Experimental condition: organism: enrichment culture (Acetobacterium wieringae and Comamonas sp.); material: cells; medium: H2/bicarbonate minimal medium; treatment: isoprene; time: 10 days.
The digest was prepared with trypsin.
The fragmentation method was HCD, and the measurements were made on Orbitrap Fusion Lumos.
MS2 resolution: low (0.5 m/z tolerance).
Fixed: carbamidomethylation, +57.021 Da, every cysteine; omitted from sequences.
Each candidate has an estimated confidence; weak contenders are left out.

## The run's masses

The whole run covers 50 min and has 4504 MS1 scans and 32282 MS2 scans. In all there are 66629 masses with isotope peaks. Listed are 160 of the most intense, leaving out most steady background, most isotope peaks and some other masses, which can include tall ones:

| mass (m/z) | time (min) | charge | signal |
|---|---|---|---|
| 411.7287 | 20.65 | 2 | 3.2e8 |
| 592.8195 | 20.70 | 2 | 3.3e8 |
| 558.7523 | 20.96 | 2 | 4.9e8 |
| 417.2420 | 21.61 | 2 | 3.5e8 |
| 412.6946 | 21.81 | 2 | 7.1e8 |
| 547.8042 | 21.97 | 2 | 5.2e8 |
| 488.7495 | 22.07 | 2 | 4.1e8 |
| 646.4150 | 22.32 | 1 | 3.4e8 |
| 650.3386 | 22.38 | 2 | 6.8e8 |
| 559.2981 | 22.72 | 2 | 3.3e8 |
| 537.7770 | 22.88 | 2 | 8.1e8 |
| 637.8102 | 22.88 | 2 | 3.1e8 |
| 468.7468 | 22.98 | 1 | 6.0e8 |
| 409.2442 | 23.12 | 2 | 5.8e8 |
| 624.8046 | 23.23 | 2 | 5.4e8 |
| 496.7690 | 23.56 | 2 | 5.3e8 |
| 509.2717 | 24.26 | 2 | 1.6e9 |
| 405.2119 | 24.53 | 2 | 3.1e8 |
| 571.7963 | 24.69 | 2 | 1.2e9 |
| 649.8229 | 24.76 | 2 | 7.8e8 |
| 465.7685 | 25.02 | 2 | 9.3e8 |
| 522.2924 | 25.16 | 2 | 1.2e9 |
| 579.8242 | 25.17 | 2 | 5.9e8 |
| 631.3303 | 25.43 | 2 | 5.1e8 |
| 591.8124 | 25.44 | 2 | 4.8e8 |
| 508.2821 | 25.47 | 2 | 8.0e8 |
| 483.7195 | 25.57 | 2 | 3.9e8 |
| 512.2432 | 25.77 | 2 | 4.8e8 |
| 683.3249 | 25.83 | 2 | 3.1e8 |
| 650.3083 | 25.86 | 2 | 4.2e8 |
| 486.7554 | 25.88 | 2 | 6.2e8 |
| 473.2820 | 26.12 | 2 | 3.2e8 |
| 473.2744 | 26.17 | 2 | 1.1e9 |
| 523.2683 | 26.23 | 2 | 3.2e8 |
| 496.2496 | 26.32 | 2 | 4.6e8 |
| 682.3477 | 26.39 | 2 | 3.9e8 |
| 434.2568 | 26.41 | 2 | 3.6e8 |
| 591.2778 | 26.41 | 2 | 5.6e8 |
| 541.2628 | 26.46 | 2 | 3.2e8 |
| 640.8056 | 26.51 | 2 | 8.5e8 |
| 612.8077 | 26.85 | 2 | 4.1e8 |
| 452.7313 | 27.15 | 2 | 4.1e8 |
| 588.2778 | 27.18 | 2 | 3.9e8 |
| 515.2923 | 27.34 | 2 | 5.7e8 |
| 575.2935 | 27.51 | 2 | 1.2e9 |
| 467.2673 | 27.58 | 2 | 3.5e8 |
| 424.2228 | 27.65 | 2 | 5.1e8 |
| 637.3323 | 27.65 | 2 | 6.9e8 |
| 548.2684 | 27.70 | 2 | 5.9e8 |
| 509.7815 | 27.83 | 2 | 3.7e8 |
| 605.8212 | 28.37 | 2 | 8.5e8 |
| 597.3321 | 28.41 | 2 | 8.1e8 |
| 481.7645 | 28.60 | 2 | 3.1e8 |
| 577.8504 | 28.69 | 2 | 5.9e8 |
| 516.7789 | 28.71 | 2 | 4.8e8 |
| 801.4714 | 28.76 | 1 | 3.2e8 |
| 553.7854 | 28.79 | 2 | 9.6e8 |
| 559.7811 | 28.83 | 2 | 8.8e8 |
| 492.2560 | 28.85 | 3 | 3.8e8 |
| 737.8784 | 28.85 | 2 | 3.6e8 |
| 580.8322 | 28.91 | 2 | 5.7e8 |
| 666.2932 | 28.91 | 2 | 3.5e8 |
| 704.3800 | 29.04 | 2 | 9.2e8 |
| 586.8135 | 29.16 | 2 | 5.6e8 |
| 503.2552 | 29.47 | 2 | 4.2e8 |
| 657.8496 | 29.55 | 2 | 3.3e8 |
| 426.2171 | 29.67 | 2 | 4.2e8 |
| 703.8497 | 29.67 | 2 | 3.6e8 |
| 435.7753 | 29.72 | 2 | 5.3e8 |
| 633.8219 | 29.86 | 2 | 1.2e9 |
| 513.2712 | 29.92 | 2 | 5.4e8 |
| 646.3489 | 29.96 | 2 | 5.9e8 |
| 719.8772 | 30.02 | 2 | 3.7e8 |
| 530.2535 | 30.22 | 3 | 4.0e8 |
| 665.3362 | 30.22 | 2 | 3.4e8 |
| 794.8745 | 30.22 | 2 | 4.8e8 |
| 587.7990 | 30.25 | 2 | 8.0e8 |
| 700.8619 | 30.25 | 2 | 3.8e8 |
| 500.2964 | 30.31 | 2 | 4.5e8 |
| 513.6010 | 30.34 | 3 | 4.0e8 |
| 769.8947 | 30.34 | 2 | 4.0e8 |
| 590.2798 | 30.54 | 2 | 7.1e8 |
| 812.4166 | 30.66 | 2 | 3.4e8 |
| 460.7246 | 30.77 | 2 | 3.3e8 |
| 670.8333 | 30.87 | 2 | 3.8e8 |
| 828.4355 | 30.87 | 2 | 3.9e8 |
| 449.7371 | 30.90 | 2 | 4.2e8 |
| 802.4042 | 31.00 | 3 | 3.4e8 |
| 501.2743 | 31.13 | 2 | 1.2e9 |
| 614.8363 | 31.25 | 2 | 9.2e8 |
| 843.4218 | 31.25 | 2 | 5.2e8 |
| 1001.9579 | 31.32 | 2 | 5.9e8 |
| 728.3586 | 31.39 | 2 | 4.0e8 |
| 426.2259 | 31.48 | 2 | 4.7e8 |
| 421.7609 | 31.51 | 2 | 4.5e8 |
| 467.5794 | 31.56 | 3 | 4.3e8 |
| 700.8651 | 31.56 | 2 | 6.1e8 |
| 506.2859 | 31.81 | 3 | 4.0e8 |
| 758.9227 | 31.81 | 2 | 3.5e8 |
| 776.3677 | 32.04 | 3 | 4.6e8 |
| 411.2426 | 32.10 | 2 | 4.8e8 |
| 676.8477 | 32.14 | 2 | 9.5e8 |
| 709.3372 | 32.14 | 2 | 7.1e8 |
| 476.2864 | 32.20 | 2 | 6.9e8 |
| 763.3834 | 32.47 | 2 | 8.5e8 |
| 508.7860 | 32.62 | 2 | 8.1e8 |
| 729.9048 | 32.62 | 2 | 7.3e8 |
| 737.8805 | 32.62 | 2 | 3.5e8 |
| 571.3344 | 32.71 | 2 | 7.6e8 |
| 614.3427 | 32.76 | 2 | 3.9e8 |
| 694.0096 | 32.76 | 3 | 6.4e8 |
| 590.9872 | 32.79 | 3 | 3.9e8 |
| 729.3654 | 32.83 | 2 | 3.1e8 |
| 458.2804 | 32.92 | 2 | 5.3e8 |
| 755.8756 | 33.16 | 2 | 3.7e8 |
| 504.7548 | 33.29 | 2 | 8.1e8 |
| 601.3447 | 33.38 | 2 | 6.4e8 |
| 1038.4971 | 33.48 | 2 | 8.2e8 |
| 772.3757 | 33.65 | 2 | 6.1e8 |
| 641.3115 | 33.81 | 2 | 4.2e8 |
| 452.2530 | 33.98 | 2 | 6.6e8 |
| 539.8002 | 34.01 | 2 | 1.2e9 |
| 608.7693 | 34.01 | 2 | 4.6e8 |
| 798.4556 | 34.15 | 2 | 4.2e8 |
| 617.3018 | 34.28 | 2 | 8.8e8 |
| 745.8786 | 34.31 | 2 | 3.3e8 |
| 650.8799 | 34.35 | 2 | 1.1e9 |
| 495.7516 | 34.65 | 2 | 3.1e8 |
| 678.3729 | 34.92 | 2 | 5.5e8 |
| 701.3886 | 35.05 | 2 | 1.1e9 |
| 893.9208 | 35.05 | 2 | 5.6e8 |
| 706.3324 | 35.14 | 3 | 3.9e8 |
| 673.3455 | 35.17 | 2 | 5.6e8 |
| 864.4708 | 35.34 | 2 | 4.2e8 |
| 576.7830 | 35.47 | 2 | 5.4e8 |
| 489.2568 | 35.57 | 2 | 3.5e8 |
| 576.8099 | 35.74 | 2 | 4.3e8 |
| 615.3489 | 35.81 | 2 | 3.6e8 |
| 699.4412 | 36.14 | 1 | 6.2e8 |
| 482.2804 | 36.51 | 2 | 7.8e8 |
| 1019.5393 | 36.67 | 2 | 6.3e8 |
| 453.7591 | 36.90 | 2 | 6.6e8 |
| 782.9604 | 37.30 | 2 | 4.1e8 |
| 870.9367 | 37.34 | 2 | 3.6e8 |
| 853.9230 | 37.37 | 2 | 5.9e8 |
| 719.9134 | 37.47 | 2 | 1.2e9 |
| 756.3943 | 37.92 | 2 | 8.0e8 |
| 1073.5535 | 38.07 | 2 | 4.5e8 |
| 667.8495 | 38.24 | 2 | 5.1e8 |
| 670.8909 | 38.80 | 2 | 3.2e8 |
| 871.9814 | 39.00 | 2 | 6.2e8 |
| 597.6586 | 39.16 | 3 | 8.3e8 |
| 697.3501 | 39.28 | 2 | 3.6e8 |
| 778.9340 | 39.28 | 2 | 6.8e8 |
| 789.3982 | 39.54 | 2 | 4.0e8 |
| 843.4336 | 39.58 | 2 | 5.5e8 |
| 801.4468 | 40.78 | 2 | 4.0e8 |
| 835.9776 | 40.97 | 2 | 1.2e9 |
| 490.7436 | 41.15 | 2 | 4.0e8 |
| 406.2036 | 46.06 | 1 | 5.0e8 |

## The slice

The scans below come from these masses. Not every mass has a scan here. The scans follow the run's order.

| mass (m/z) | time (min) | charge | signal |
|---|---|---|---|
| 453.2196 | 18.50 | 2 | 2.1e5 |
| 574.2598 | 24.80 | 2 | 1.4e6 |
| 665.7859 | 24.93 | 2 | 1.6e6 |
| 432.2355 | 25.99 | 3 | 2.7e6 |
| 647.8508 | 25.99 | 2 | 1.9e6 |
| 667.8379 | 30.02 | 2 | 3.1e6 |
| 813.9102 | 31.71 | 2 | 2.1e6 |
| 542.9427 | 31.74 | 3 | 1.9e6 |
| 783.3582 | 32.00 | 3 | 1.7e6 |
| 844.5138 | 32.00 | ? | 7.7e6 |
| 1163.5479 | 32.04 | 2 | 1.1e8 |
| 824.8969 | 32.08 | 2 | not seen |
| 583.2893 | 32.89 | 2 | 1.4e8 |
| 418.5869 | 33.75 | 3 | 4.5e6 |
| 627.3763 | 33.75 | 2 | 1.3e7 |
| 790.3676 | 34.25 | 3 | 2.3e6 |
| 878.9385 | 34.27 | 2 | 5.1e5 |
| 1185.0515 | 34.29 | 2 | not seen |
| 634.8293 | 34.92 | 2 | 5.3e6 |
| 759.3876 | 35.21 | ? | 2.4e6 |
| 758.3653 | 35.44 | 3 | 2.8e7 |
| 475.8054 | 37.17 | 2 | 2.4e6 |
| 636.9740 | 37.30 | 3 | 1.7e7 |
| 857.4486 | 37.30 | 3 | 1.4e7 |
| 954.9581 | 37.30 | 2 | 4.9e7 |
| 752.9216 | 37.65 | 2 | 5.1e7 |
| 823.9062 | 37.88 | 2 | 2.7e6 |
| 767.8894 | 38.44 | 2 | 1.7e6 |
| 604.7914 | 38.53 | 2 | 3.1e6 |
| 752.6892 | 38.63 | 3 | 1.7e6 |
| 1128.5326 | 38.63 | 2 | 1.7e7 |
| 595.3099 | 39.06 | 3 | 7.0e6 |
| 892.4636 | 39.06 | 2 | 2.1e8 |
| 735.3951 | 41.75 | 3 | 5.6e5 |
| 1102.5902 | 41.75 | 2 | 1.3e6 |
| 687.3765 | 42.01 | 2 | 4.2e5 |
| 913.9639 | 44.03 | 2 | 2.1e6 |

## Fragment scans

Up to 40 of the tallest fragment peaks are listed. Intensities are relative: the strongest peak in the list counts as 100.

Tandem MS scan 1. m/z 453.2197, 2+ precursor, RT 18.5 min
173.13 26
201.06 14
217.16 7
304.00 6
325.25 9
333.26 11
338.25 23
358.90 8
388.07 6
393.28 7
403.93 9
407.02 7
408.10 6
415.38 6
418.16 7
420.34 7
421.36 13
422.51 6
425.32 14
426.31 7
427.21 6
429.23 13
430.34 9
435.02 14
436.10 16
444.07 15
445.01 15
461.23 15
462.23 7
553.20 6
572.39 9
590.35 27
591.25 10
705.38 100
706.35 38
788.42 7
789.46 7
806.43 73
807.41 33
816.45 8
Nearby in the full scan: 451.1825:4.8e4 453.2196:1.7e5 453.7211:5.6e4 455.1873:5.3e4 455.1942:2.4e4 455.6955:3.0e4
Possible sequences:
#1 VTDEQGTR	secure
What each peak is: y6 = 705.38 | y7 = 806.43 | y6 13C = 706.35 | y7 13C = 807.41 | y5 = 590.35 | a2 = 173.13 | y4 = 461.23 | prec-H2O^2+ = 444.07 | b2 = 201.06 | y3 = 333.26 | y5 13C = 591.25 | y5-H2O = 572.39 | y7^2+ = 403.93 | y7-H2O = 788.42

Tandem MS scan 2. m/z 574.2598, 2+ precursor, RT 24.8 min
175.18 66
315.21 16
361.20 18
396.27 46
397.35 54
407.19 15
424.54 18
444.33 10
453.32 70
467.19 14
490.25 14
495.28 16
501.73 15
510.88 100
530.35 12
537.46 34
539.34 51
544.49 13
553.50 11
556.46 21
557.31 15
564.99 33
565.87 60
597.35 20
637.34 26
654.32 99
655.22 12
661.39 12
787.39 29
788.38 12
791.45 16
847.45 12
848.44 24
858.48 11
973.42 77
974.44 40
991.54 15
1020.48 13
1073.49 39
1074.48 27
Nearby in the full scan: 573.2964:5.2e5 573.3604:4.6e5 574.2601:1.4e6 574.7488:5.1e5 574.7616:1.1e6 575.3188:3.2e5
Possible sequences:
#1 [Gln->pyro-Glu]-QQDRFEADR	probable
What each peak is: b8 = 973.42 | y1 = 175.18 | y6^2+ = 397.35 | b8 13C = 974.44 | prec-H2O^2+ = 564.99 | b6 = 787.39 | y5 = 637.34 | y3 = 361.20 | y4 = 490.25 | b6 13C = 788.38 | b7 = 858.48

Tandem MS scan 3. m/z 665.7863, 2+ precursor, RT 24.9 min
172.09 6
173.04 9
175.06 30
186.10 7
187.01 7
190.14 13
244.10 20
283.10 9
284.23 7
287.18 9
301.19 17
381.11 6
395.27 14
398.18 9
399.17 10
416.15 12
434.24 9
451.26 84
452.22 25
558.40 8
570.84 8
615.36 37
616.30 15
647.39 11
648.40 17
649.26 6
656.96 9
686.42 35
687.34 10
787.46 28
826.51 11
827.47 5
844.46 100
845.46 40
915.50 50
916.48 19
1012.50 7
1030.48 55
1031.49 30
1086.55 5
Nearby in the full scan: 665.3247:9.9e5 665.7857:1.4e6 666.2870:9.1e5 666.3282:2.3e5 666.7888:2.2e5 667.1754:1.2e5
Possible sequences:
#1 N[Deamidated]GQDAGTAGYGYR	probable
What each peak is: y8 = 844.46 | y10 = 1030.48 | y9 = 915.50 | y8 13C = 845.46 | y5 = 615.36 | y6 = 686.42 | y1 = 175.06 | y10 13C = 1031.49 | y7 = 787.46 | y9 13C = 916.48 | b3 = 301.19 | y5 13C = 616.30 | y3 = 395.27 | b4 = 416.15 | y8-H2O = 826.51 | y6 13C = 687.34 | b4-NH3 = 399.17 | b4-H2O = 398.18 | b2 = 173.04 | b3-H2O = 283.10 | prec-H2O^2+ = 656.96 | y11-H2O^2+ = 570.84 | y4 = 558.40 | y10-H2O = 1012.50

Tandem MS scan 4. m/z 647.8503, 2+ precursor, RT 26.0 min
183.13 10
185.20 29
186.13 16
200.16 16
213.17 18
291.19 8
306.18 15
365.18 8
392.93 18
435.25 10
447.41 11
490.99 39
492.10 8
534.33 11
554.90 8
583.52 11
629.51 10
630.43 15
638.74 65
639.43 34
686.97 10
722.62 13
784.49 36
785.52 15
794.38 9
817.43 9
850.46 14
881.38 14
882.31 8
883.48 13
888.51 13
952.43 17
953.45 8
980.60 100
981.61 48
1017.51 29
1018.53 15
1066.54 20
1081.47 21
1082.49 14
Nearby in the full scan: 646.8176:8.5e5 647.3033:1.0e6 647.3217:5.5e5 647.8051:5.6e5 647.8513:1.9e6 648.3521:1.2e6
Possible sequences:
#1 EGKPVHLVEMR	secure
What each peak is: y8 = 980.60 | prec-H2O^2+ = 638.74 | y8 13C = 981.61 | y8^2+ = 490.99 | y6 = 784.49 | y6^2+ = 392.93 | b6-H2O or y5-NH3 = 630.43 | y2 = 306.18 | y6 13C = 785.52 | y7 = 883.48 | y4 = 534.33 | y10^2+ = 583.52 | y3 = 435.25 | y9^2+ = 554.90

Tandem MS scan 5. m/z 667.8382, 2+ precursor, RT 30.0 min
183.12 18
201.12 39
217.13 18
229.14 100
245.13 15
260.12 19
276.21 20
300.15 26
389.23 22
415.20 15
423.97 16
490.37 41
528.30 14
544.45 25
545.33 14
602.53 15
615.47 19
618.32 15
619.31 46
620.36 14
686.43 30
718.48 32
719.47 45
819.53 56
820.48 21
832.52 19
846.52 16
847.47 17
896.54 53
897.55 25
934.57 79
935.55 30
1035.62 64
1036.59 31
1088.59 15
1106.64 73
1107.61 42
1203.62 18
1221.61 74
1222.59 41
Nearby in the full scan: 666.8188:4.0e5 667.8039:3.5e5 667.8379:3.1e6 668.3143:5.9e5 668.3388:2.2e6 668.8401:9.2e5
Possible sequences:
#1 IDATDTVETIEK	secure
What each peak is: b2 = 229.14 | y8 = 934.57 | y11 = 1221.61 | y10 = 1106.64 | y9 = 1035.62 | y7 = 819.53 | y5 = 619.31 | y10 13C = 1107.61 | y4 = 490.37 | y11 13C = 1222.59 | a2 = 201.12 | y6 = 718.48 | y9 13C = 1036.59 | y8 13C = 935.55 | b3 = 300.15 | y3 = 389.23 | y7 13C = 820.48 | y2 = 276.21 | y11-H2O = 1203.62 | y11-H2O^2+ = 602.53 | y10-H2O = 1088.59 | y5 13C = 620.36

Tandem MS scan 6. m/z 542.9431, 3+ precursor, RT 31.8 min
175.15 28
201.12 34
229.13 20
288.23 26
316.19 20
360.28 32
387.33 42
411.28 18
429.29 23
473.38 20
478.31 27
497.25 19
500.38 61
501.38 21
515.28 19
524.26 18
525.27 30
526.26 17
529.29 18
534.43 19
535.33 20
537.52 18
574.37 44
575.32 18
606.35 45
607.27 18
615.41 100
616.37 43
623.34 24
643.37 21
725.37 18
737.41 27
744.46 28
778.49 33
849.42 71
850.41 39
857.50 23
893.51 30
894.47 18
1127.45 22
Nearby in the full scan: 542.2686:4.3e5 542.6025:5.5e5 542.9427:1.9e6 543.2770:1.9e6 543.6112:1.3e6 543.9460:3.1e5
Possible sequences:
#1 KGYEGAQDYDLVLR	secure
What each peak is: y5 = 615.41 | b8 = 849.42 | y4 = 500.38 | b6 = 606.35 | y5 13C = 616.37 | y3 = 387.33 | b8 13C = 850.41 | y6 = 778.49 | y7 = 893.51 | y1 = 175.15 | b4 = 478.31 | y2 = 288.23 | b10 = 1127.45 | y4 13C = 501.38 | b5 = 535.33 | b6 13C = 607.27 | y7 13C = 894.47

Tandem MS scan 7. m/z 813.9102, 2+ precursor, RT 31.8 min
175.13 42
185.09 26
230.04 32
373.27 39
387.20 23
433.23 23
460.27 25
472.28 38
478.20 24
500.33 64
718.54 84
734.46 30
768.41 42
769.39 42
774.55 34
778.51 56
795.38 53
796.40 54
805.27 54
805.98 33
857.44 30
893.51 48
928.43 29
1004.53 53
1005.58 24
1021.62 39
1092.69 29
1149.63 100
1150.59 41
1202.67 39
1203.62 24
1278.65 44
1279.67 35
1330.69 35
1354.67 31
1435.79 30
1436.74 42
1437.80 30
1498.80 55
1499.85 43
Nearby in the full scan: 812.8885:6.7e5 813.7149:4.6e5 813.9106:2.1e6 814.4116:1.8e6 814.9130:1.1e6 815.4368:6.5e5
Same neutral mass as scan 6, in a different charge state and at about the same time. The peaks in common include that scan's b4, y1, y3, y4, y6 and y7.
Possible sequences:
#1 KGYEGAQDYDLVLR	secure
What each peak is: y10 = 1149.63 | y4 = 500.33 | y6 = 778.51 | y13 = 1498.80 | prec-H2O^2+ = 805.27 | y7 = 893.51 | y11 = 1278.65 | y13 13C = 1499.85 | y1 = 175.13 | y10 13C = 1150.59 | y8 = 1021.62 | y11 13C = 1279.67 | b7 = 734.46 | y9 = 1092.69 | b4-H2O = 460.27 | b4 = 478.20 | y3 = 387.20

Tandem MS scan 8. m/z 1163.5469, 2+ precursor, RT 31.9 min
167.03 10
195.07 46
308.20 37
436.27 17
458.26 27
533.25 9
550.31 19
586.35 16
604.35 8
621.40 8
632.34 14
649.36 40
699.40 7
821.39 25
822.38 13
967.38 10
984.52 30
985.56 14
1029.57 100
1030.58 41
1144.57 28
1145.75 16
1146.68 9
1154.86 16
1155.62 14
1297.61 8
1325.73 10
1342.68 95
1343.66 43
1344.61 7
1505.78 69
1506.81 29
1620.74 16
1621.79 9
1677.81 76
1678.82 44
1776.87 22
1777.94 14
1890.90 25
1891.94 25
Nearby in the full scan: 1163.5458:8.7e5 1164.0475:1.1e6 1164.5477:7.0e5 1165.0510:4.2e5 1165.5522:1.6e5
Possible sequences:
#1 GHIQNVGDYPTDGSWIQGPER	secure
What each peak is: y9 = 1029.57 | y12 = 1342.68 | y15 = 1677.81 | y13 = 1505.78 | b2 = 195.07 | y15 13C = 1678.82 | y12 13C = 1343.66 | y9 13C = 1030.58 | b6 = 649.36 | b3 = 308.20 | b9 = 984.52 | y13 13C = 1506.81 | y10 = 1144.57 | y4 = 458.26 | b8 = 821.39 | y17 = 1890.90 | y17 13C = 1891.94 | y16 = 1776.87 | b5 = 550.31 | b4 = 436.27 | y5 = 586.35 | y14 = 1620.74 | prec-H2O^2+ = 1154.86 | y10 13C = 1145.75 | b6-NH3 = 632.34 | b9 13C = 985.56 | y16 13C = 1777.94 | b8 13C = 822.38 | b9-NH3 = 967.38 | a2 = 167.03 | y12-NH3 = 1325.73 | b5-NH3 = 533.25 | y14 13C = 1621.79 | b12 = 1297.61 | a6 = 621.40 | y6 = 699.40

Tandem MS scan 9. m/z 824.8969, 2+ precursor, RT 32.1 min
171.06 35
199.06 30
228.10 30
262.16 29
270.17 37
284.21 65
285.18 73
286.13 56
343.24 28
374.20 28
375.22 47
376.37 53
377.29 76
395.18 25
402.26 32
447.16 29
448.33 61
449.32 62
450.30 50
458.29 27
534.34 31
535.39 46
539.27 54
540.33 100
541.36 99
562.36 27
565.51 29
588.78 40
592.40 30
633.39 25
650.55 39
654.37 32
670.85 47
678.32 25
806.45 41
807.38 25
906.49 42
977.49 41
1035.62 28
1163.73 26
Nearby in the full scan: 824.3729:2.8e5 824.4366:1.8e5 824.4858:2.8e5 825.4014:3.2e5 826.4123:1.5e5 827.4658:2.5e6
Possible sequences:
#1 GQYHQDWNFQVVK	favoured
What each peak is: b9^2+ = 588.78 | y2-H2O = 228.10 | y8 = 1035.62 | a4 or b7^2+ = 458.29 | y9 = 1163.73

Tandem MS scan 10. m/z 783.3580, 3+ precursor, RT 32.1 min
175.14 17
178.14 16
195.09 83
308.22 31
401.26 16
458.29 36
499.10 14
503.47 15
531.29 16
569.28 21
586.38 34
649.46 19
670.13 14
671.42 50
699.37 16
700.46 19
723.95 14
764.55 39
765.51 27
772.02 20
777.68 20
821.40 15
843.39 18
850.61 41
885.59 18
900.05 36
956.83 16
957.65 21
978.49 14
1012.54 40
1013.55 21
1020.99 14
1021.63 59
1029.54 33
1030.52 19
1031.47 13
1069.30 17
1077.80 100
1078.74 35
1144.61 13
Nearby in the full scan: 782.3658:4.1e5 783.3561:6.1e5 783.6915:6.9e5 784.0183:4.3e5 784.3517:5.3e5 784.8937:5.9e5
Relative to scan 8, this peptide measures about 21.97 Da heavier. The peaks in common include that scan's b2, b3, b6, y4, y5, y6, y9 and y10. Shifted by that mass: that scan's b8 to 843.39.
Possible sequences:
#1 GHIQNVGDYPTDGSWIQGPER + a sodium ion in place of a proton (+21.982 Da) (site open)	probable
What each peak is: y19^2+ = 1077.80 | b2 = 195.09 | y15^2+ = 850.61 | y20^3+ = 764.55 | y16^2+ = 900.05 | y4 = 458.29 | y5 = 586.38 | y9 = 1029.54 | b3 = 308.22 | y5-NH3 = 569.28 | prec-H2O^3+ = 777.68 | b6 = 649.46 | y9 13C = 1030.52 | b8 = 843.39 | y7 = 885.59 | y1 = 175.14 | y3 = 401.26 | y6 = 699.37 | y17^2+ = 956.83 | y18^2+ = 1020.99 | a9 = 978.49 | y10 = 1144.61

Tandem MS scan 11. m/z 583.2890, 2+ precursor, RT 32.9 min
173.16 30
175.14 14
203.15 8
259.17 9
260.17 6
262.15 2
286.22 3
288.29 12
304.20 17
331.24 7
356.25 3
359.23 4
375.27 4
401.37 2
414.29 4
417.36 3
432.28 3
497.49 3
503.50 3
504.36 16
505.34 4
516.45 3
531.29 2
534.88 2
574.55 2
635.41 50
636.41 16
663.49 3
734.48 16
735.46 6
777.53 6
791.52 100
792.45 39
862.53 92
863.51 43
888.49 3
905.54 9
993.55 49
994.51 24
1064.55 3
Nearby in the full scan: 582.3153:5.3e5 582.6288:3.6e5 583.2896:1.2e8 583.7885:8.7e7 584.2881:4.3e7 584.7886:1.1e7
Possible sequences:
#1 TAMAGVMSEIR	secure
What each peak is: y7 = 791.52 | y8 = 862.53 | y5 = 635.41 | y9 = 993.55 | y8 13C = 863.51 | y7 13C = 792.45 | b2 = 173.16 | y9 13C = 994.51 | b3 = 304.20 | y4 = 504.36 | y6 = 734.48 | y5 13C = 636.41 | y1 = 175.14 | y2 = 288.29 | y6 13C = 735.46 | b4 = 375.27 | b5-H2O = 414.29 | y4 13C = 505.34 | b5 = 432.28 | y10 = 1064.55 | y9^2+ = 497.49 | y3 = 417.36 | b3-H2O = 286.22 | b6 = 531.29 | prec-H2O^2+ = 574.55

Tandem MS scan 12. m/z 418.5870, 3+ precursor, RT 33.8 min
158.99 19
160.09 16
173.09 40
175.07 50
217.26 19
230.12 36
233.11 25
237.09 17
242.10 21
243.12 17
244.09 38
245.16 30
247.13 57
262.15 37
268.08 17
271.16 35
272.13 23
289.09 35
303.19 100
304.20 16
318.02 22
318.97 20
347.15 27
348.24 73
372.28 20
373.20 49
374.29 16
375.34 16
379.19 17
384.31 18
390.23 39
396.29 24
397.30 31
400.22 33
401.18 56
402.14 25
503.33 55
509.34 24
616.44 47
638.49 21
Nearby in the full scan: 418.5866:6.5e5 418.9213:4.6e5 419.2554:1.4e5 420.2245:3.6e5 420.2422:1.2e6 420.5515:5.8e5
Possible sequences:
#1 KLPGIEILQDK	secure
What each peak is: y4 = 503.33 | y6^2+ = 373.20 | y5 = 616.44 | y3 = 390.23 | y2 = 262.15 | b4 = 396.29 | b5 = 509.34 | b6 = 638.49 | b2 = 242.10

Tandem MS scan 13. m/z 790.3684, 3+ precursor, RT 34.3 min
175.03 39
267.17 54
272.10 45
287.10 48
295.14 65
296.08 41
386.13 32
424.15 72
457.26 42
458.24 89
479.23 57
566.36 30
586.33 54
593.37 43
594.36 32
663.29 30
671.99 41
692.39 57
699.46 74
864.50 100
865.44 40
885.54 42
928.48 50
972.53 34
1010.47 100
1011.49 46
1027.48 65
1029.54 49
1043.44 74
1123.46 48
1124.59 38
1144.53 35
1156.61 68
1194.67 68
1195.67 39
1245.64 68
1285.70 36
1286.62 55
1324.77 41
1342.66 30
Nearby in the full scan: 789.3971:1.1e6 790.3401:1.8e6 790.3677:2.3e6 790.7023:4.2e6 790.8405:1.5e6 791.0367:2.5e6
Against scan 8, this peptide measures about 43.00 Da heavier. The peaks in common include scan 8's y4, y5, y6, y9, y10 and y12. Shifted by that mass: that scan's b4 to 479.23, b5 to 593.37, b6 to 692.39, b8 to 864.50, b9 to 1027.48.
Possible sequences:
#1 [Carbamyl]-GHIQNVGDYPTDGSWIQGPER	favoured
What each peak is: b8 = 864.50 | y4 = 458.24 | y6 = 699.46 | y11 = 1245.64 | b9 = 1027.48 | b4 = 479.23 | b6 = 692.39 | y5 = 586.33 | y9 = 1029.54 | b5 = 593.37 | y7 = 885.54 | y12^2+ = 671.99 | b8 13C = 865.44 | y1 = 175.03 | y10 = 1144.53 | y8 = 972.53 | y12 = 1342.66

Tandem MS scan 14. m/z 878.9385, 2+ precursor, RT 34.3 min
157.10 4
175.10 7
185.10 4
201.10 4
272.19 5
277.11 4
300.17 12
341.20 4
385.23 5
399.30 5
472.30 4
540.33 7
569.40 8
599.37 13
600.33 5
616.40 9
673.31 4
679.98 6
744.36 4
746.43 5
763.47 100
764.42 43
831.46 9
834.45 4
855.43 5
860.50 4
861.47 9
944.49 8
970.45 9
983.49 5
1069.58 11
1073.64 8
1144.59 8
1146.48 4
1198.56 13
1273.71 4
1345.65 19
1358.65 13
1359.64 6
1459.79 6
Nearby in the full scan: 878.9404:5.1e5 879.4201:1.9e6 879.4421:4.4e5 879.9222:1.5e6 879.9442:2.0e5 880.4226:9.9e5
Possible sequences:
#1 ALLDAEAELSAETGNPR	probable
What each peak is: y8 = 831.46 | y9 = 944.49 | y11 = 1144.59 | y10 = 1073.64 | y1 = 175.10 | y14 = 1459.79 | a4 = 385.23 | y2 = 272.19 | y12 = 1273.71 | y16-H2O^2+ = 834.45 | y6 = 673.31 | y7 = 744.36 | b2 = 185.10

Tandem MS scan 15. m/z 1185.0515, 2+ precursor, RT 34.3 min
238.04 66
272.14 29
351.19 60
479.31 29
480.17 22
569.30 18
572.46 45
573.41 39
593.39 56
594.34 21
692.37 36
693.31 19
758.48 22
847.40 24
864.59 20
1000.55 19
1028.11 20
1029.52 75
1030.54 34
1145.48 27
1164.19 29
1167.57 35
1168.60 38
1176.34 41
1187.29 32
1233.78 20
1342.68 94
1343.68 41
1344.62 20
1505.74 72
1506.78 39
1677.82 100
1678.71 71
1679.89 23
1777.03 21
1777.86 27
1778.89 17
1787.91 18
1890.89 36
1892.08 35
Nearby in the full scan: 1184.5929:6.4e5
Possible sequences:
#1 [Carbamyl]-GHIQNVGDYPTDGSWIQGPER	uncertain
What each peak is: y15 = 1677.82 | y12 = 1342.68 | y9 = 1029.52 | y13 = 1505.74 | y15 13C = 1678.71 | b2 = 238.04 | b3 = 351.19 | b5 = 593.39 | prec-H2O^2+ = 1176.34 | y12 13C = 1343.68 | y13 13C = 1506.78 | y17 = 1890.89 | b6 = 692.37 | y17 13C = 1892.08 | y9 13C = 1030.54 | b4 = 479.31 | y16 13C = 1777.86 | b8-NH3 = 847.40 | b5 13C = 594.34 | y16 = 1777.03 | b8 = 864.59 | b6 13C = 693.31 | y5-NH3 = 569.30

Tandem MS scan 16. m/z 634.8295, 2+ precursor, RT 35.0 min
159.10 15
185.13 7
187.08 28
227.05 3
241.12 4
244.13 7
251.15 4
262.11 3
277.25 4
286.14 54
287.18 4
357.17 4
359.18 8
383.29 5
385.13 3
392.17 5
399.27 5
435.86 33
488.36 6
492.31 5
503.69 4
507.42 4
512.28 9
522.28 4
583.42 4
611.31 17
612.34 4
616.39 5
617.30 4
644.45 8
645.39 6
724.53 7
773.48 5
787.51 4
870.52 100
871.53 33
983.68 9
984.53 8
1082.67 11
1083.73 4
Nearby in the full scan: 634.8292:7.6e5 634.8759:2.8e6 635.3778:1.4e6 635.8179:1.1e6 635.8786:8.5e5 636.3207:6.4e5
Possible sequences: unidentified

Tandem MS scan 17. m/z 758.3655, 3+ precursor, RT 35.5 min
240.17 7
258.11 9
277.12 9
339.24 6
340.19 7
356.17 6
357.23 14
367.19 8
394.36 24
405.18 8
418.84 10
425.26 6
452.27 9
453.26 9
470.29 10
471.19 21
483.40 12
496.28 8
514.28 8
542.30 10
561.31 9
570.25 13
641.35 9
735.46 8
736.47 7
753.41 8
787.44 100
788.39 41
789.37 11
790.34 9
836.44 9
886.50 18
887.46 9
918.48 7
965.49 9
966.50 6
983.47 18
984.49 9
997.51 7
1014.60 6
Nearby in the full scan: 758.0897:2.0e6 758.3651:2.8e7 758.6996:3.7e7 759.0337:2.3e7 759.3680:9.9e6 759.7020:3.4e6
Possible sequences:
#1 QEVLPDATEFEQVPEEDVAK	probable
What each peak is: y7 = 787.44 | y7 13C = 788.39 | y7^2+ = 394.36 | y8 = 886.50 | b9 = 983.47 | b3 = 357.23 | b4 = 470.29 | b8-H2O = 836.44 | b4-NH3 = 453.26 | b2 = 258.11 | y8 13C = 887.46 | b9 13C = 984.49 | y5 = 561.31 | b9-H2O = 965.49 | b4-H2O = 452.27 | b7 = 753.41 | b3-NH3 = 340.19 | y9-NH3 = 997.51 | b2-H2O = 240.17 | y9 = 1014.60 | b3-H2O = 339.24

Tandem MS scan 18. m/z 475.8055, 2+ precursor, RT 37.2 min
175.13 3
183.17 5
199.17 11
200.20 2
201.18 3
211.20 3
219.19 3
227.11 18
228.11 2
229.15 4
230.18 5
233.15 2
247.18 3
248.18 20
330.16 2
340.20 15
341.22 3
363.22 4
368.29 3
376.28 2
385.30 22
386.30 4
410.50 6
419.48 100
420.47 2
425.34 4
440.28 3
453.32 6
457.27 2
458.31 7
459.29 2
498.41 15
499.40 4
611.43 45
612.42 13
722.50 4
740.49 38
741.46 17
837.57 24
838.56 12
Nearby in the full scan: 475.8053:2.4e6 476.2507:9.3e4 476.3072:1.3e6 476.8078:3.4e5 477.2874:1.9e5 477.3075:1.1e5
Possible sequences:
#1 IPELIPLR	secure
What each peak is: y7^2+ = 419.48 | y5 = 611.43 | y6 = 740.49 | y7 = 837.57 | y3 = 385.30 | y6 13C = 741.46 | y4 = 498.41 | b3 = 340.20 | y5 13C = 612.42 | y7 13C = 838.56 | b4 = 453.32 | a2 = 183.17 | y3 13C = 386.30 | a4 = 425.34 | y6-H2O = 722.50 | y4 13C = 499.40 | y1 = 175.13 | b2 = 211.20 | y3-NH3 = 368.29

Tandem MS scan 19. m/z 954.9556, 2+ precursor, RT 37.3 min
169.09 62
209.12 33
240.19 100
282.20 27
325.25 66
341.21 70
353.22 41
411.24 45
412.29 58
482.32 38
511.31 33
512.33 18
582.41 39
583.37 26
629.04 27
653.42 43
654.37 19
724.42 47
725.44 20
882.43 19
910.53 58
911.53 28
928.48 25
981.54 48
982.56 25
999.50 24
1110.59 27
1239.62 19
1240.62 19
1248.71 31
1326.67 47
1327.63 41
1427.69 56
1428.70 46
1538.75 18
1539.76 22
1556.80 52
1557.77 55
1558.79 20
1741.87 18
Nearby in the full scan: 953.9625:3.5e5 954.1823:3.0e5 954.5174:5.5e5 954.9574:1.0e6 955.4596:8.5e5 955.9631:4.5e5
Possible sequences:
#1 APAIETSEEAWAAAVAHAN	secure
What each peak is: b3 = 240.19 | y3 = 341.21 | a4 = 325.25 | b2 = 169.09 | y4 = 412.29 | y9 = 910.53 | y14 = 1427.69 | y15 13C = 1557.77 | y15 = 1556.80 | y10 = 981.54 | y13 = 1326.67 | y8 = 724.42 | y14 13C = 1428.70 | y7 = 653.42 | b4 = 353.22 | y6 = 582.41 | b5 = 482.32 | y5 = 511.31 | y9 13C = 911.53 | y11 = 1110.59 | b6 = 583.37 | y10 13C = 982.56 | b9 = 928.48 | b10 = 999.50 | y15-NH3 = 1539.76 | y8 13C = 725.44 | y7 13C = 654.37 | y12 = 1239.62 | y15-H2O = 1538.75

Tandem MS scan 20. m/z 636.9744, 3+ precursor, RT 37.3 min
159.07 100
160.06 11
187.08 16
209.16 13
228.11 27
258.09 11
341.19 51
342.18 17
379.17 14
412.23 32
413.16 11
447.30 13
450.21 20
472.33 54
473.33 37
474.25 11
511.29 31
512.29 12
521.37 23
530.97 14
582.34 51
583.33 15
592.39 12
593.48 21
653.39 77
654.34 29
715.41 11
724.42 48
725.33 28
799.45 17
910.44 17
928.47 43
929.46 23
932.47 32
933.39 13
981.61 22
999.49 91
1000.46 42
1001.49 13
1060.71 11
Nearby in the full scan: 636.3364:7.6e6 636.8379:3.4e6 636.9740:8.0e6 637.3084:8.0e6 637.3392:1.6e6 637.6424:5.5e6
Same neutral mass as scan 19, at another charge and at about the same time. Recurring here: that scan's y3, y4, y5, y6, y7, y8, y9 and y10.
Possible sequences:
#1 APAIETSEEAWAAAVAHAN	secure
What each peak is: imm. W = 159.07 | b10 = 999.49 | y7 = 653.39 | y3 = 341.19 | y6 = 582.34 | y8 = 724.42 | b9 = 928.47 | b10 13C = 1000.46 | y4 = 412.23 | y5 = 511.29 | y7 13C = 654.34 | y8 13C = 725.33 | b9 13C = 929.46 | y10 = 981.61 | b11^2+ = 593.48 | b8 = 799.45 | y9 = 910.44 | y2-NH3 = 187.08 | y5 13C = 512.29 | y4 13C = 413.16

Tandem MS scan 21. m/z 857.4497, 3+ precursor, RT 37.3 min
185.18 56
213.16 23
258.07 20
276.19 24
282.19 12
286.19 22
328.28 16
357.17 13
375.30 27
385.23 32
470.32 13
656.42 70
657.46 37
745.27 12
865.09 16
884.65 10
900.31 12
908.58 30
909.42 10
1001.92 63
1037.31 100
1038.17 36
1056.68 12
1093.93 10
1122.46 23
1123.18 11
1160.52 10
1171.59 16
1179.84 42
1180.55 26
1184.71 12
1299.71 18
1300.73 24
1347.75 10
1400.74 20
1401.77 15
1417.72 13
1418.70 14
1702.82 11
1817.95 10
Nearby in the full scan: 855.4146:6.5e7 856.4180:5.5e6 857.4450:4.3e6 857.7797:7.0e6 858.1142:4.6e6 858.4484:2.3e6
Possible sequences:
#1 VIDGIAWSNTLTDKGDEVPALVEK	secure
What each peak is: y19^2+ = 1037.31 | y6 = 656.42 | y18^2+ = 1001.92 | a2 = 185.18 | y22^2+ = 1179.84 | y6 13C = 657.46 | b4 = 385.23 | b17^2+ or y17^2+ = 908.58 | y3 = 375.30 | y2 = 276.19 | y21^2+ = 1122.46 | b2 = 213.16 | y13 = 1400.74 | y12 = 1299.71 | b3 = 328.28 | y16^2+ = 865.09 | y13 13C = 1401.77 | y4-H2O or a5 = 470.32 | y3-H2O or a4 = 357.17 | y11 = 1184.71 | y10 = 1056.68 | y20^2+ = 1093.93 | y8 = 884.65

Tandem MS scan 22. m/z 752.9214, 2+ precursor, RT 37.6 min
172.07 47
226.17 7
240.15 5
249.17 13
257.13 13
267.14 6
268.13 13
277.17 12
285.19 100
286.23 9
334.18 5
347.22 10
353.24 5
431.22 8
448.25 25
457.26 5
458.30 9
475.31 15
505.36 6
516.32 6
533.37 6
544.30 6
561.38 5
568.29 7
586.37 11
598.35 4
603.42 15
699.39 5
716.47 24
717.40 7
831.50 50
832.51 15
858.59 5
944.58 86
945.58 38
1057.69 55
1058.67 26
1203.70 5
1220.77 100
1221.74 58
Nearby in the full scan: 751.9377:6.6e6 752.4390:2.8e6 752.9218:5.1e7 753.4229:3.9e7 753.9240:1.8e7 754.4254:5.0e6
Possible sequences:
#1 NGIYIIDLQQTVK	secure
What each peak is: b3 = 285.19 | y10 = 1220.77 | y8 = 944.58 | y10 13C = 1221.74 | y9 = 1057.69 | y7 = 831.50 | b2 = 172.07 | y8 13C = 945.58 | y9 13C = 1058.67 | b4 = 448.25 | y6 = 716.47 | y4 = 475.31 | y5 = 603.42 | y7 13C = 832.51 | b3-NH3 = 268.13 | a3 = 257.13 | y5-NH3 = 586.37 | y3 = 347.22 | y4-NH3 = 458.30 | b4-NH3 = 431.22 | y6 13C = 717.40 | b3-H2O = 267.14 | b5-NH3 = 544.30 | a5 = 533.37 | y10-NH3 = 1203.70 | y4-H2O = 457.26 | b5 = 561.38 | y6-NH3 = 699.39

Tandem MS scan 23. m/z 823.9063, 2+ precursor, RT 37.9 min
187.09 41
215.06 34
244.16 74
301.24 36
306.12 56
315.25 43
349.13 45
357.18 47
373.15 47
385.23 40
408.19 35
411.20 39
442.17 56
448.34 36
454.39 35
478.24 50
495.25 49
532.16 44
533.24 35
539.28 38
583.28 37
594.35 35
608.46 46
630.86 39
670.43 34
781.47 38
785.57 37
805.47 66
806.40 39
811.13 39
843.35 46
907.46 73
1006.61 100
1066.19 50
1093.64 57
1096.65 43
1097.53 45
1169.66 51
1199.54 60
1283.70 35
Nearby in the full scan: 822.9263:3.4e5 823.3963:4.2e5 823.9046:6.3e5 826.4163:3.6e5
Possible sequences:
#1 YGQEYVEALVSFNK	secure
What each peak is: y9 = 1006.61 | y8 = 907.46 | y10 = 1169.66 | b4 = 478.24 | y4 = 495.25 | b3 = 349.13 | y3 = 408.19 | y8^2+ = 454.39 | y5 = 594.35

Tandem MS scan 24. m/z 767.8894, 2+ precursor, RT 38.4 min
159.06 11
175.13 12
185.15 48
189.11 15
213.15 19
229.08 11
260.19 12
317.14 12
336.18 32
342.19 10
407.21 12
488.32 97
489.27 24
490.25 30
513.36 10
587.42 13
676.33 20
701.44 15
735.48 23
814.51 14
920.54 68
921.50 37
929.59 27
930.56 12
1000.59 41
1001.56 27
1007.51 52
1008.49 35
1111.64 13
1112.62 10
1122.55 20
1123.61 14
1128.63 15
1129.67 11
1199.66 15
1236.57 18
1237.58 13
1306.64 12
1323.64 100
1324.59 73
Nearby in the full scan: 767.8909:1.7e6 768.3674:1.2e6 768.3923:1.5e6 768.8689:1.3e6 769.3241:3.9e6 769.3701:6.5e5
Possible sequences:
#1 MGFAQADLNVPMLK	secure
What each peak is: y4 = 488.32 | y9 = 1000.59 | b3 = 336.18 | y8 = 929.59 | y9 13C = 1001.56 | y4 13C = 489.27 | y11 = 1199.66 | y6 = 701.44 | b2 = 189.11 | y10 = 1128.63 | y7 = 814.51 | y10-NH3 = 1111.64 | y5 = 587.42 | y2 = 260.19 | b4 = 407.21 | y8 13C = 930.56 | y10 13C = 1129.67 | y10-NH3 13C = 1112.62

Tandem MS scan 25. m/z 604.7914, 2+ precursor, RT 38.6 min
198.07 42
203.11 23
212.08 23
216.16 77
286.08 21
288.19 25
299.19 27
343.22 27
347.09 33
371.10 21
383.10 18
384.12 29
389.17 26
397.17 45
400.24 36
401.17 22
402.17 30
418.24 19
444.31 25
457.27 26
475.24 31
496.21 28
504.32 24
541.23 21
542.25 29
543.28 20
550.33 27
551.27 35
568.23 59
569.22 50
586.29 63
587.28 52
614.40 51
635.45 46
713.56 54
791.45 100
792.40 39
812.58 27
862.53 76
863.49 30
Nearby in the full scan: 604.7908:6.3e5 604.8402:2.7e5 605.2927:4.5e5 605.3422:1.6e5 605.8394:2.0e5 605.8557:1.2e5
Relative to scan 11, this peptide measures about 43.00 Da heavier. The peaks in common include scan 11's y2, y4, y5, y7 and y8. Moved by the same mass: that scan's b2 to 216.16, b3 to 347.09, b4 to 418.24, b5 to 475.24.
Possible sequences:
#1 [Carbamyl]-TAMAGVMSEIR	probable
What each peak is: y7 = 791.45 | b2 = 216.16 | y8 = 862.53 | y5 = 635.45 | b2-H2O = 198.07 | b4-H2O = 400.24 | b3 = 347.09 | b5 = 475.24 | y8 13C = 863.49 | b5-H2O = 457.27 | y2 = 288.19 | y4 = 504.32 | b4 = 418.24

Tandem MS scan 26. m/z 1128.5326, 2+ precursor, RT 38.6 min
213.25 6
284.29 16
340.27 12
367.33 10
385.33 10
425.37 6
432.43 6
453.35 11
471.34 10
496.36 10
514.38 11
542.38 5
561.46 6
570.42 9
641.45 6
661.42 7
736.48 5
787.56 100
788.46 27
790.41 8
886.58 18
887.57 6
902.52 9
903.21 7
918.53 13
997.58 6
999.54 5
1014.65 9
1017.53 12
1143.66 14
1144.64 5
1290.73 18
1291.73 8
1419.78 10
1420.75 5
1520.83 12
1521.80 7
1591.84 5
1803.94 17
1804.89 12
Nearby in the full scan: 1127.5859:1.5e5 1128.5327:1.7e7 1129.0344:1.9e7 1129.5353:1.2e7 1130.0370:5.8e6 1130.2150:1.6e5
Compared with scan 17, this peptide measures about 17.02 Da lighter. Shared peaks include that scan's y5, y7, y8 and y9. Moved by the same mass: scan 17's b3 to 340.27, b4 to 453.35, b7 to 736.48.
Possible sequences:
#1 [Gln->pyro-Glu]-QEVLPDATEFEQVPEEDVAK	secure
What each peak is: y7 = 787.56 | y7 13C = 788.46 | y8 = 886.58 | y11 = 1290.73 | y16 = 1803.94 | y10 = 1143.66 | b3 = 340.27 | y13 = 1520.83 | y16 13C = 1804.89 | b4 = 453.35 | y12 = 1419.78 | y16^2+ = 902.52 | y9 = 1014.65 | y11 13C = 1291.73 | y13 13C = 1521.80 | a2 = 213.25 | y9-NH3 = 997.58 | a4 = 425.37 | y5 = 561.46 | y8 13C = 887.57 | y4 = 432.43 | y10 13C = 1144.64 | y12 13C = 1420.75 | y14 = 1591.84 | b7 = 736.48 | y18-H2O^2+ = 999.54

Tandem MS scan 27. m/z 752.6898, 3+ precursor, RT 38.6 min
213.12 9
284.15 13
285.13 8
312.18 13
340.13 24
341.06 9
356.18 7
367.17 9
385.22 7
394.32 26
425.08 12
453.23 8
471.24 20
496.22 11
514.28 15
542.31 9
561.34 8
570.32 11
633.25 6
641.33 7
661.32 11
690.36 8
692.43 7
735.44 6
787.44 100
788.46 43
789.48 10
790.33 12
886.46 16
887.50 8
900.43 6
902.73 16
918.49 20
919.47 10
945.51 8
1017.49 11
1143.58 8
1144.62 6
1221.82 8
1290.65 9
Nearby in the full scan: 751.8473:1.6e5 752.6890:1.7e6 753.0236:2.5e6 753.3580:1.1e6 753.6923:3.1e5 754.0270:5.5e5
Same neutral mass as scan 26, in a different charge state and at about the same time. The peaks in common include that scan's b3, b4, y5, y7, y8, y10, y11 and y16^2+.
Possible sequences:
#1 [Gln->pyro-Glu]-QEVLPDATEFEQVPEEDVAK	probable
What each peak is: y7 = 787.44 | y7 13C = 788.46 | y7^2+ = 394.32 | b3 = 340.13 | y16^2+ = 902.73 | y8 = 886.46 | a3 = 312.18 | y11 = 1290.65 | a2 = 213.12 | y5 = 561.34 | b4 = 453.23 | y6 = 690.36 | y8 13C = 887.50 | y10 = 1143.58 | y7-H2O^2+ = 385.22 | y10 13C = 1144.62 | b13^2+ = 735.44

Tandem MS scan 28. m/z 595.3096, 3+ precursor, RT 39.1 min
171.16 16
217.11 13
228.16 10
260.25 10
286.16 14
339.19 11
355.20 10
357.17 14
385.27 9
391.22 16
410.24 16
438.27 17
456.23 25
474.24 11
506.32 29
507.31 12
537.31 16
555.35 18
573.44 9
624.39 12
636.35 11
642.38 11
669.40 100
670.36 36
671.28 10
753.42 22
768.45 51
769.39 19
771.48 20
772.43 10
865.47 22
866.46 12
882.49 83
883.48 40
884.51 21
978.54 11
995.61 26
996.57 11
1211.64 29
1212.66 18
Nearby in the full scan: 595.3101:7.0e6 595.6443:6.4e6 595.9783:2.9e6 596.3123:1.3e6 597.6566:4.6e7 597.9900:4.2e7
Possible sequences:
#1 VATTTVSELNVYDMLK	secure
What each peak is: y5 = 669.40 | y7 = 882.49 | y6 = 768.45 | y7 13C = 883.48 | y5 13C = 670.36 | y4 = 506.32 | y10 = 1211.64 | y8 = 995.61 | b5-H2O = 456.23 | y7-NH3 = 865.47 | b8-H2O = 771.48 | y6 13C = 769.39 | y10 13C = 1212.66 | b6-H2O = 555.35 | y3 = 391.22 | b2 = 171.16 | y4 13C = 507.31 | y7-NH3 13C = 866.46 | y8 13C = 996.57 | b7-H2O = 642.38 | b5 = 474.24 | y8-NH3 = 978.54 | b4-H2O = 355.20 | b8-H2O 13C = 772.43 | y2 = 260.25 | b6 = 573.44

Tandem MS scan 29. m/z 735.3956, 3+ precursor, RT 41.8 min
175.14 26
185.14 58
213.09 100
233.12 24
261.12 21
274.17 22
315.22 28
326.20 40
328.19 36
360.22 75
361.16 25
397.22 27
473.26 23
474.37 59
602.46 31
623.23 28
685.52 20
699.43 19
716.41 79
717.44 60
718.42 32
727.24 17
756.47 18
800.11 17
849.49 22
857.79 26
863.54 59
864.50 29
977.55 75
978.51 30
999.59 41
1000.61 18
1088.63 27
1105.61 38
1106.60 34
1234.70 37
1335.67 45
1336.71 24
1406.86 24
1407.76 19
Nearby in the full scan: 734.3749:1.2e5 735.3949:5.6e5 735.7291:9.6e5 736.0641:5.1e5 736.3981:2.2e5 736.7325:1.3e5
Possible sequences:
#1 VLFLPDIATEQNFNQSLVR	secure
What each peak is: b2 = 213.09 | y6 = 716.41 | y8 = 977.55 | b3 = 360.22 | y7 = 863.54 | y4 = 474.37 | a2 = 185.14 | y11 = 1335.67 | y9 = 1105.61 | y10 = 1234.70 | y9 13C = 1106.60 | y5 = 602.46 | y8 13C = 978.51 | y7 13C = 864.50 | y9-NH3 = 1088.63 | y1 = 175.14 | b3 13C = 361.16 | y11 13C = 1336.71 | y12 = 1406.86 | b4 = 473.26 | y2 = 274.17 | b6 = 685.52 | y12 13C = 1407.76 | y6-NH3 = 699.43

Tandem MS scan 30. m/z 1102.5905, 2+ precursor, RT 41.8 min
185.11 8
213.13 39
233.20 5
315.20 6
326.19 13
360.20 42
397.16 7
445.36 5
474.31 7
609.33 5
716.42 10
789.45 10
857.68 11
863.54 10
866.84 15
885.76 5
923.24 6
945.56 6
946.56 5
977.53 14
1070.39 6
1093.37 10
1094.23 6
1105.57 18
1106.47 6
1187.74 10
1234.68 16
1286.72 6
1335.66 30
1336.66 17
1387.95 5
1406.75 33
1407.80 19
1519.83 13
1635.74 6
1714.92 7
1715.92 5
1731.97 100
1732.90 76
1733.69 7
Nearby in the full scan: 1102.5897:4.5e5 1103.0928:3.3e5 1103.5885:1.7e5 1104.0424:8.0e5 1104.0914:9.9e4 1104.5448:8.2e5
The same neutral mass as scan 29, at another charge and at about the same time. Shared peaks include that scan's y4, y6, y7, y8, y9, y10, y11 and y12.
Possible sequences:
#1 VLFLPDIATEQNFNQSLVR	secure
What each peak is: y15 = 1731.97 | y15 13C = 1732.90 | b3 = 360.20 | b2 = 213.13 | y12 = 1406.75 | y11 = 1335.66 | y12 13C = 1407.80 | y9 = 1105.57 | y11 13C = 1336.66 | y10 = 1234.68 | y15^2+ = 866.84 | y8 = 977.53 | y13 = 1519.83 | y15-H2O^2+ = 857.68 | y7 = 863.54 | y6 = 716.42 | prec-H2O^2+ = 1093.37 | a2 = 185.11 | y4 = 474.31 | y15-NH3 = 1714.92 | y9 13C = 1106.47 | y16^2+ = 923.24 | a4 = 445.36 | y15-NH3 13C = 1715.92

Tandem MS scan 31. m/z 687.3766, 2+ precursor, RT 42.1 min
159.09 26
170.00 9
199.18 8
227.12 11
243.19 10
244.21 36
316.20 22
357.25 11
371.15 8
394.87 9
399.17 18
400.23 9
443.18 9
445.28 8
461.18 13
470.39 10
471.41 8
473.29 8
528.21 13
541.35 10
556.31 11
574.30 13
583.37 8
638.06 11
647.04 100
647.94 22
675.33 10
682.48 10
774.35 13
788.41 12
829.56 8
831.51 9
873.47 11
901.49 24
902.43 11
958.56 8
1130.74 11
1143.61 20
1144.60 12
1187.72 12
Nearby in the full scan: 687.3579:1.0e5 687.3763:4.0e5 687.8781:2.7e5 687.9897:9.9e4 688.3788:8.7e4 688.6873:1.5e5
Possible sequences:
#1 WGGDEFVILLPK	secure
What each peak is: y2 or b2 = 244.21 | b4-NH3 = 399.17 | y11 = 1187.72 | y3 = 357.25 | y10 = 1130.74 | y2-NH3 or b2-NH3 = 227.12 | y6 = 682.48 | y4 = 470.39 | y8 = 958.56 | y7 = 829.56 | y5 = 583.37

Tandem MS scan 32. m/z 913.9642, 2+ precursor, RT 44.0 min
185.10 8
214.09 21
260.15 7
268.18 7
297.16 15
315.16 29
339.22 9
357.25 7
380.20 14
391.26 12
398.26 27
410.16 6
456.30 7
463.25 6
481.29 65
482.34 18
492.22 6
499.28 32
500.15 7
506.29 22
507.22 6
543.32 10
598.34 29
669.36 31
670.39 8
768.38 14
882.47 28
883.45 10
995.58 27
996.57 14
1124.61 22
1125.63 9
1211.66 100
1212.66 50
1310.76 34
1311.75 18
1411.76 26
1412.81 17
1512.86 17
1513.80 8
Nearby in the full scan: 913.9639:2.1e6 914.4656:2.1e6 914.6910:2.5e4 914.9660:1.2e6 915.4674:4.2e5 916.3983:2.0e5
Compared with scan 28, the neutral mass is about 43.01 Da heavier. Shared peaks include scan 28's y2, y3, y4, y5, y6, y7, y8 and y10. Shifted by that mass: that scan's b2 to 214.09.
Possible sequences:
#1 [Carbamyl]-VATTTVSELNVYDMLK	favoured
What each peak is: y10 = 1211.66 | y10 13C = 1212.66 | y11 = 1310.76 | b5-H2O = 499.28 | y5 = 669.36 | b6-H2O = 598.34 | b3 = 315.16 | y7 = 882.47 | y8 = 995.58 | b4-H2O = 398.26 | y12 = 1411.76 | y9 = 1124.61 | y4 = 506.29 | b2 = 214.09 | y11 13C = 1311.75 | y12 13C = 1412.81 | y13 = 1512.86 | b3-H2O = 297.16 | y6 = 768.38 | y8 13C = 996.57 | y3 = 391.26 | y7 13C = 883.45 | y9 13C = 1125.63 | y5 13C = 670.39 | y13 13C = 1513.80 | y2 = 260.15 | b5-H2O 13C = 500.15 | y4 13C = 507.22

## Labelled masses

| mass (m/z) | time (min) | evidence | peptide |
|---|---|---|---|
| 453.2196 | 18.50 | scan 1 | VTDEQGTR |
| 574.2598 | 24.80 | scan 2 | [Gln->pyro-Glu]-QQDRFEADR |
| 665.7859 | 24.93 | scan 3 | N[Deamidated]GQDAGTAGYGYR |
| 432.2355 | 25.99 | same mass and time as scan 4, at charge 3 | EGKPVHLVEMR |
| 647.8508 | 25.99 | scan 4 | EGKPVHLVEMR |
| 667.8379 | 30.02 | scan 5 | IDATDTVETIEK |
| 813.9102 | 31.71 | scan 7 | KGYEGAQDYDLVLR |
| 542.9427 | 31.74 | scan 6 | KGYEGAQDYDLVLR |
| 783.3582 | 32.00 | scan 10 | GHIQNVGDYPTDGSWIQGPER and a sodium ion in place of a proton (+21.982 Da), position not fixed by the fragments |
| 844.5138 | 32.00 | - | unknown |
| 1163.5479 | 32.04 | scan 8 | GHIQNVGDYPTDGSWIQGPER |
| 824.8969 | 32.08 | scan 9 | GQYHQDWNFQVVK (uncertain) |
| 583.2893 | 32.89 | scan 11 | TAMAGVMSEIR |
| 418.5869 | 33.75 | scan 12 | KLPGIEILQDK |
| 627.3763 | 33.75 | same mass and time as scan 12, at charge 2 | KLPGIEILQDK |
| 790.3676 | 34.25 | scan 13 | [Carbamyl]-GHIQNVGDYPTDGSWIQGPER (uncertain) |
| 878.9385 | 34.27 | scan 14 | ALLDAEAELSAETGNPR |
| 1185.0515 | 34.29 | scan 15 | [Carbamyl]-GHIQNVGDYPTDGSWIQGPER (only a guess) |
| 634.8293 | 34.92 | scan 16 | unknown |
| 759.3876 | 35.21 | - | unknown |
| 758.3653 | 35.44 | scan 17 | QEVLPDATEFEQVPEEDVAK |
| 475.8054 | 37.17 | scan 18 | IPELIPLR |
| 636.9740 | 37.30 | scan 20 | APAIETSEEAWAAAVAHAN |
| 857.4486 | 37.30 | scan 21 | VIDGIAWSNTLTDKGDEVPALVEK |
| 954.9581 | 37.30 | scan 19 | APAIETSEEAWAAAVAHAN |
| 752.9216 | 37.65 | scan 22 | NGIYIIDLQQTVK |
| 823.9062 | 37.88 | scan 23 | YGQEYVEALVSFNK |
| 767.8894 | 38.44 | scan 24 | MGFAQADLNVPMLK |
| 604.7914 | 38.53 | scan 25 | [Carbamyl]-TAMAGVMSEIR |
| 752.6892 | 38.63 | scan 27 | [Gln->pyro-Glu]-QEVLPDATEFEQVPEEDVAK |
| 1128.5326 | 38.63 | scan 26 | [Gln->pyro-Glu]-QEVLPDATEFEQVPEEDVAK |
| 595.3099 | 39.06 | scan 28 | VATTTVSELNVYDMLK |
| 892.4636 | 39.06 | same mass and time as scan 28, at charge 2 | VATTTVSELNVYDMLK |
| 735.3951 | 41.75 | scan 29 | VLFLPDIATEQNFNQSLVR |
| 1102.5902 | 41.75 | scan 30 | VLFLPDIATEQNFNQSLVR |
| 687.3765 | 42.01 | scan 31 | WGGDEFVILLPK |
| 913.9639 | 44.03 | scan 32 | [Carbamyl]-VATTTVSELNVYDMLK (uncertain) |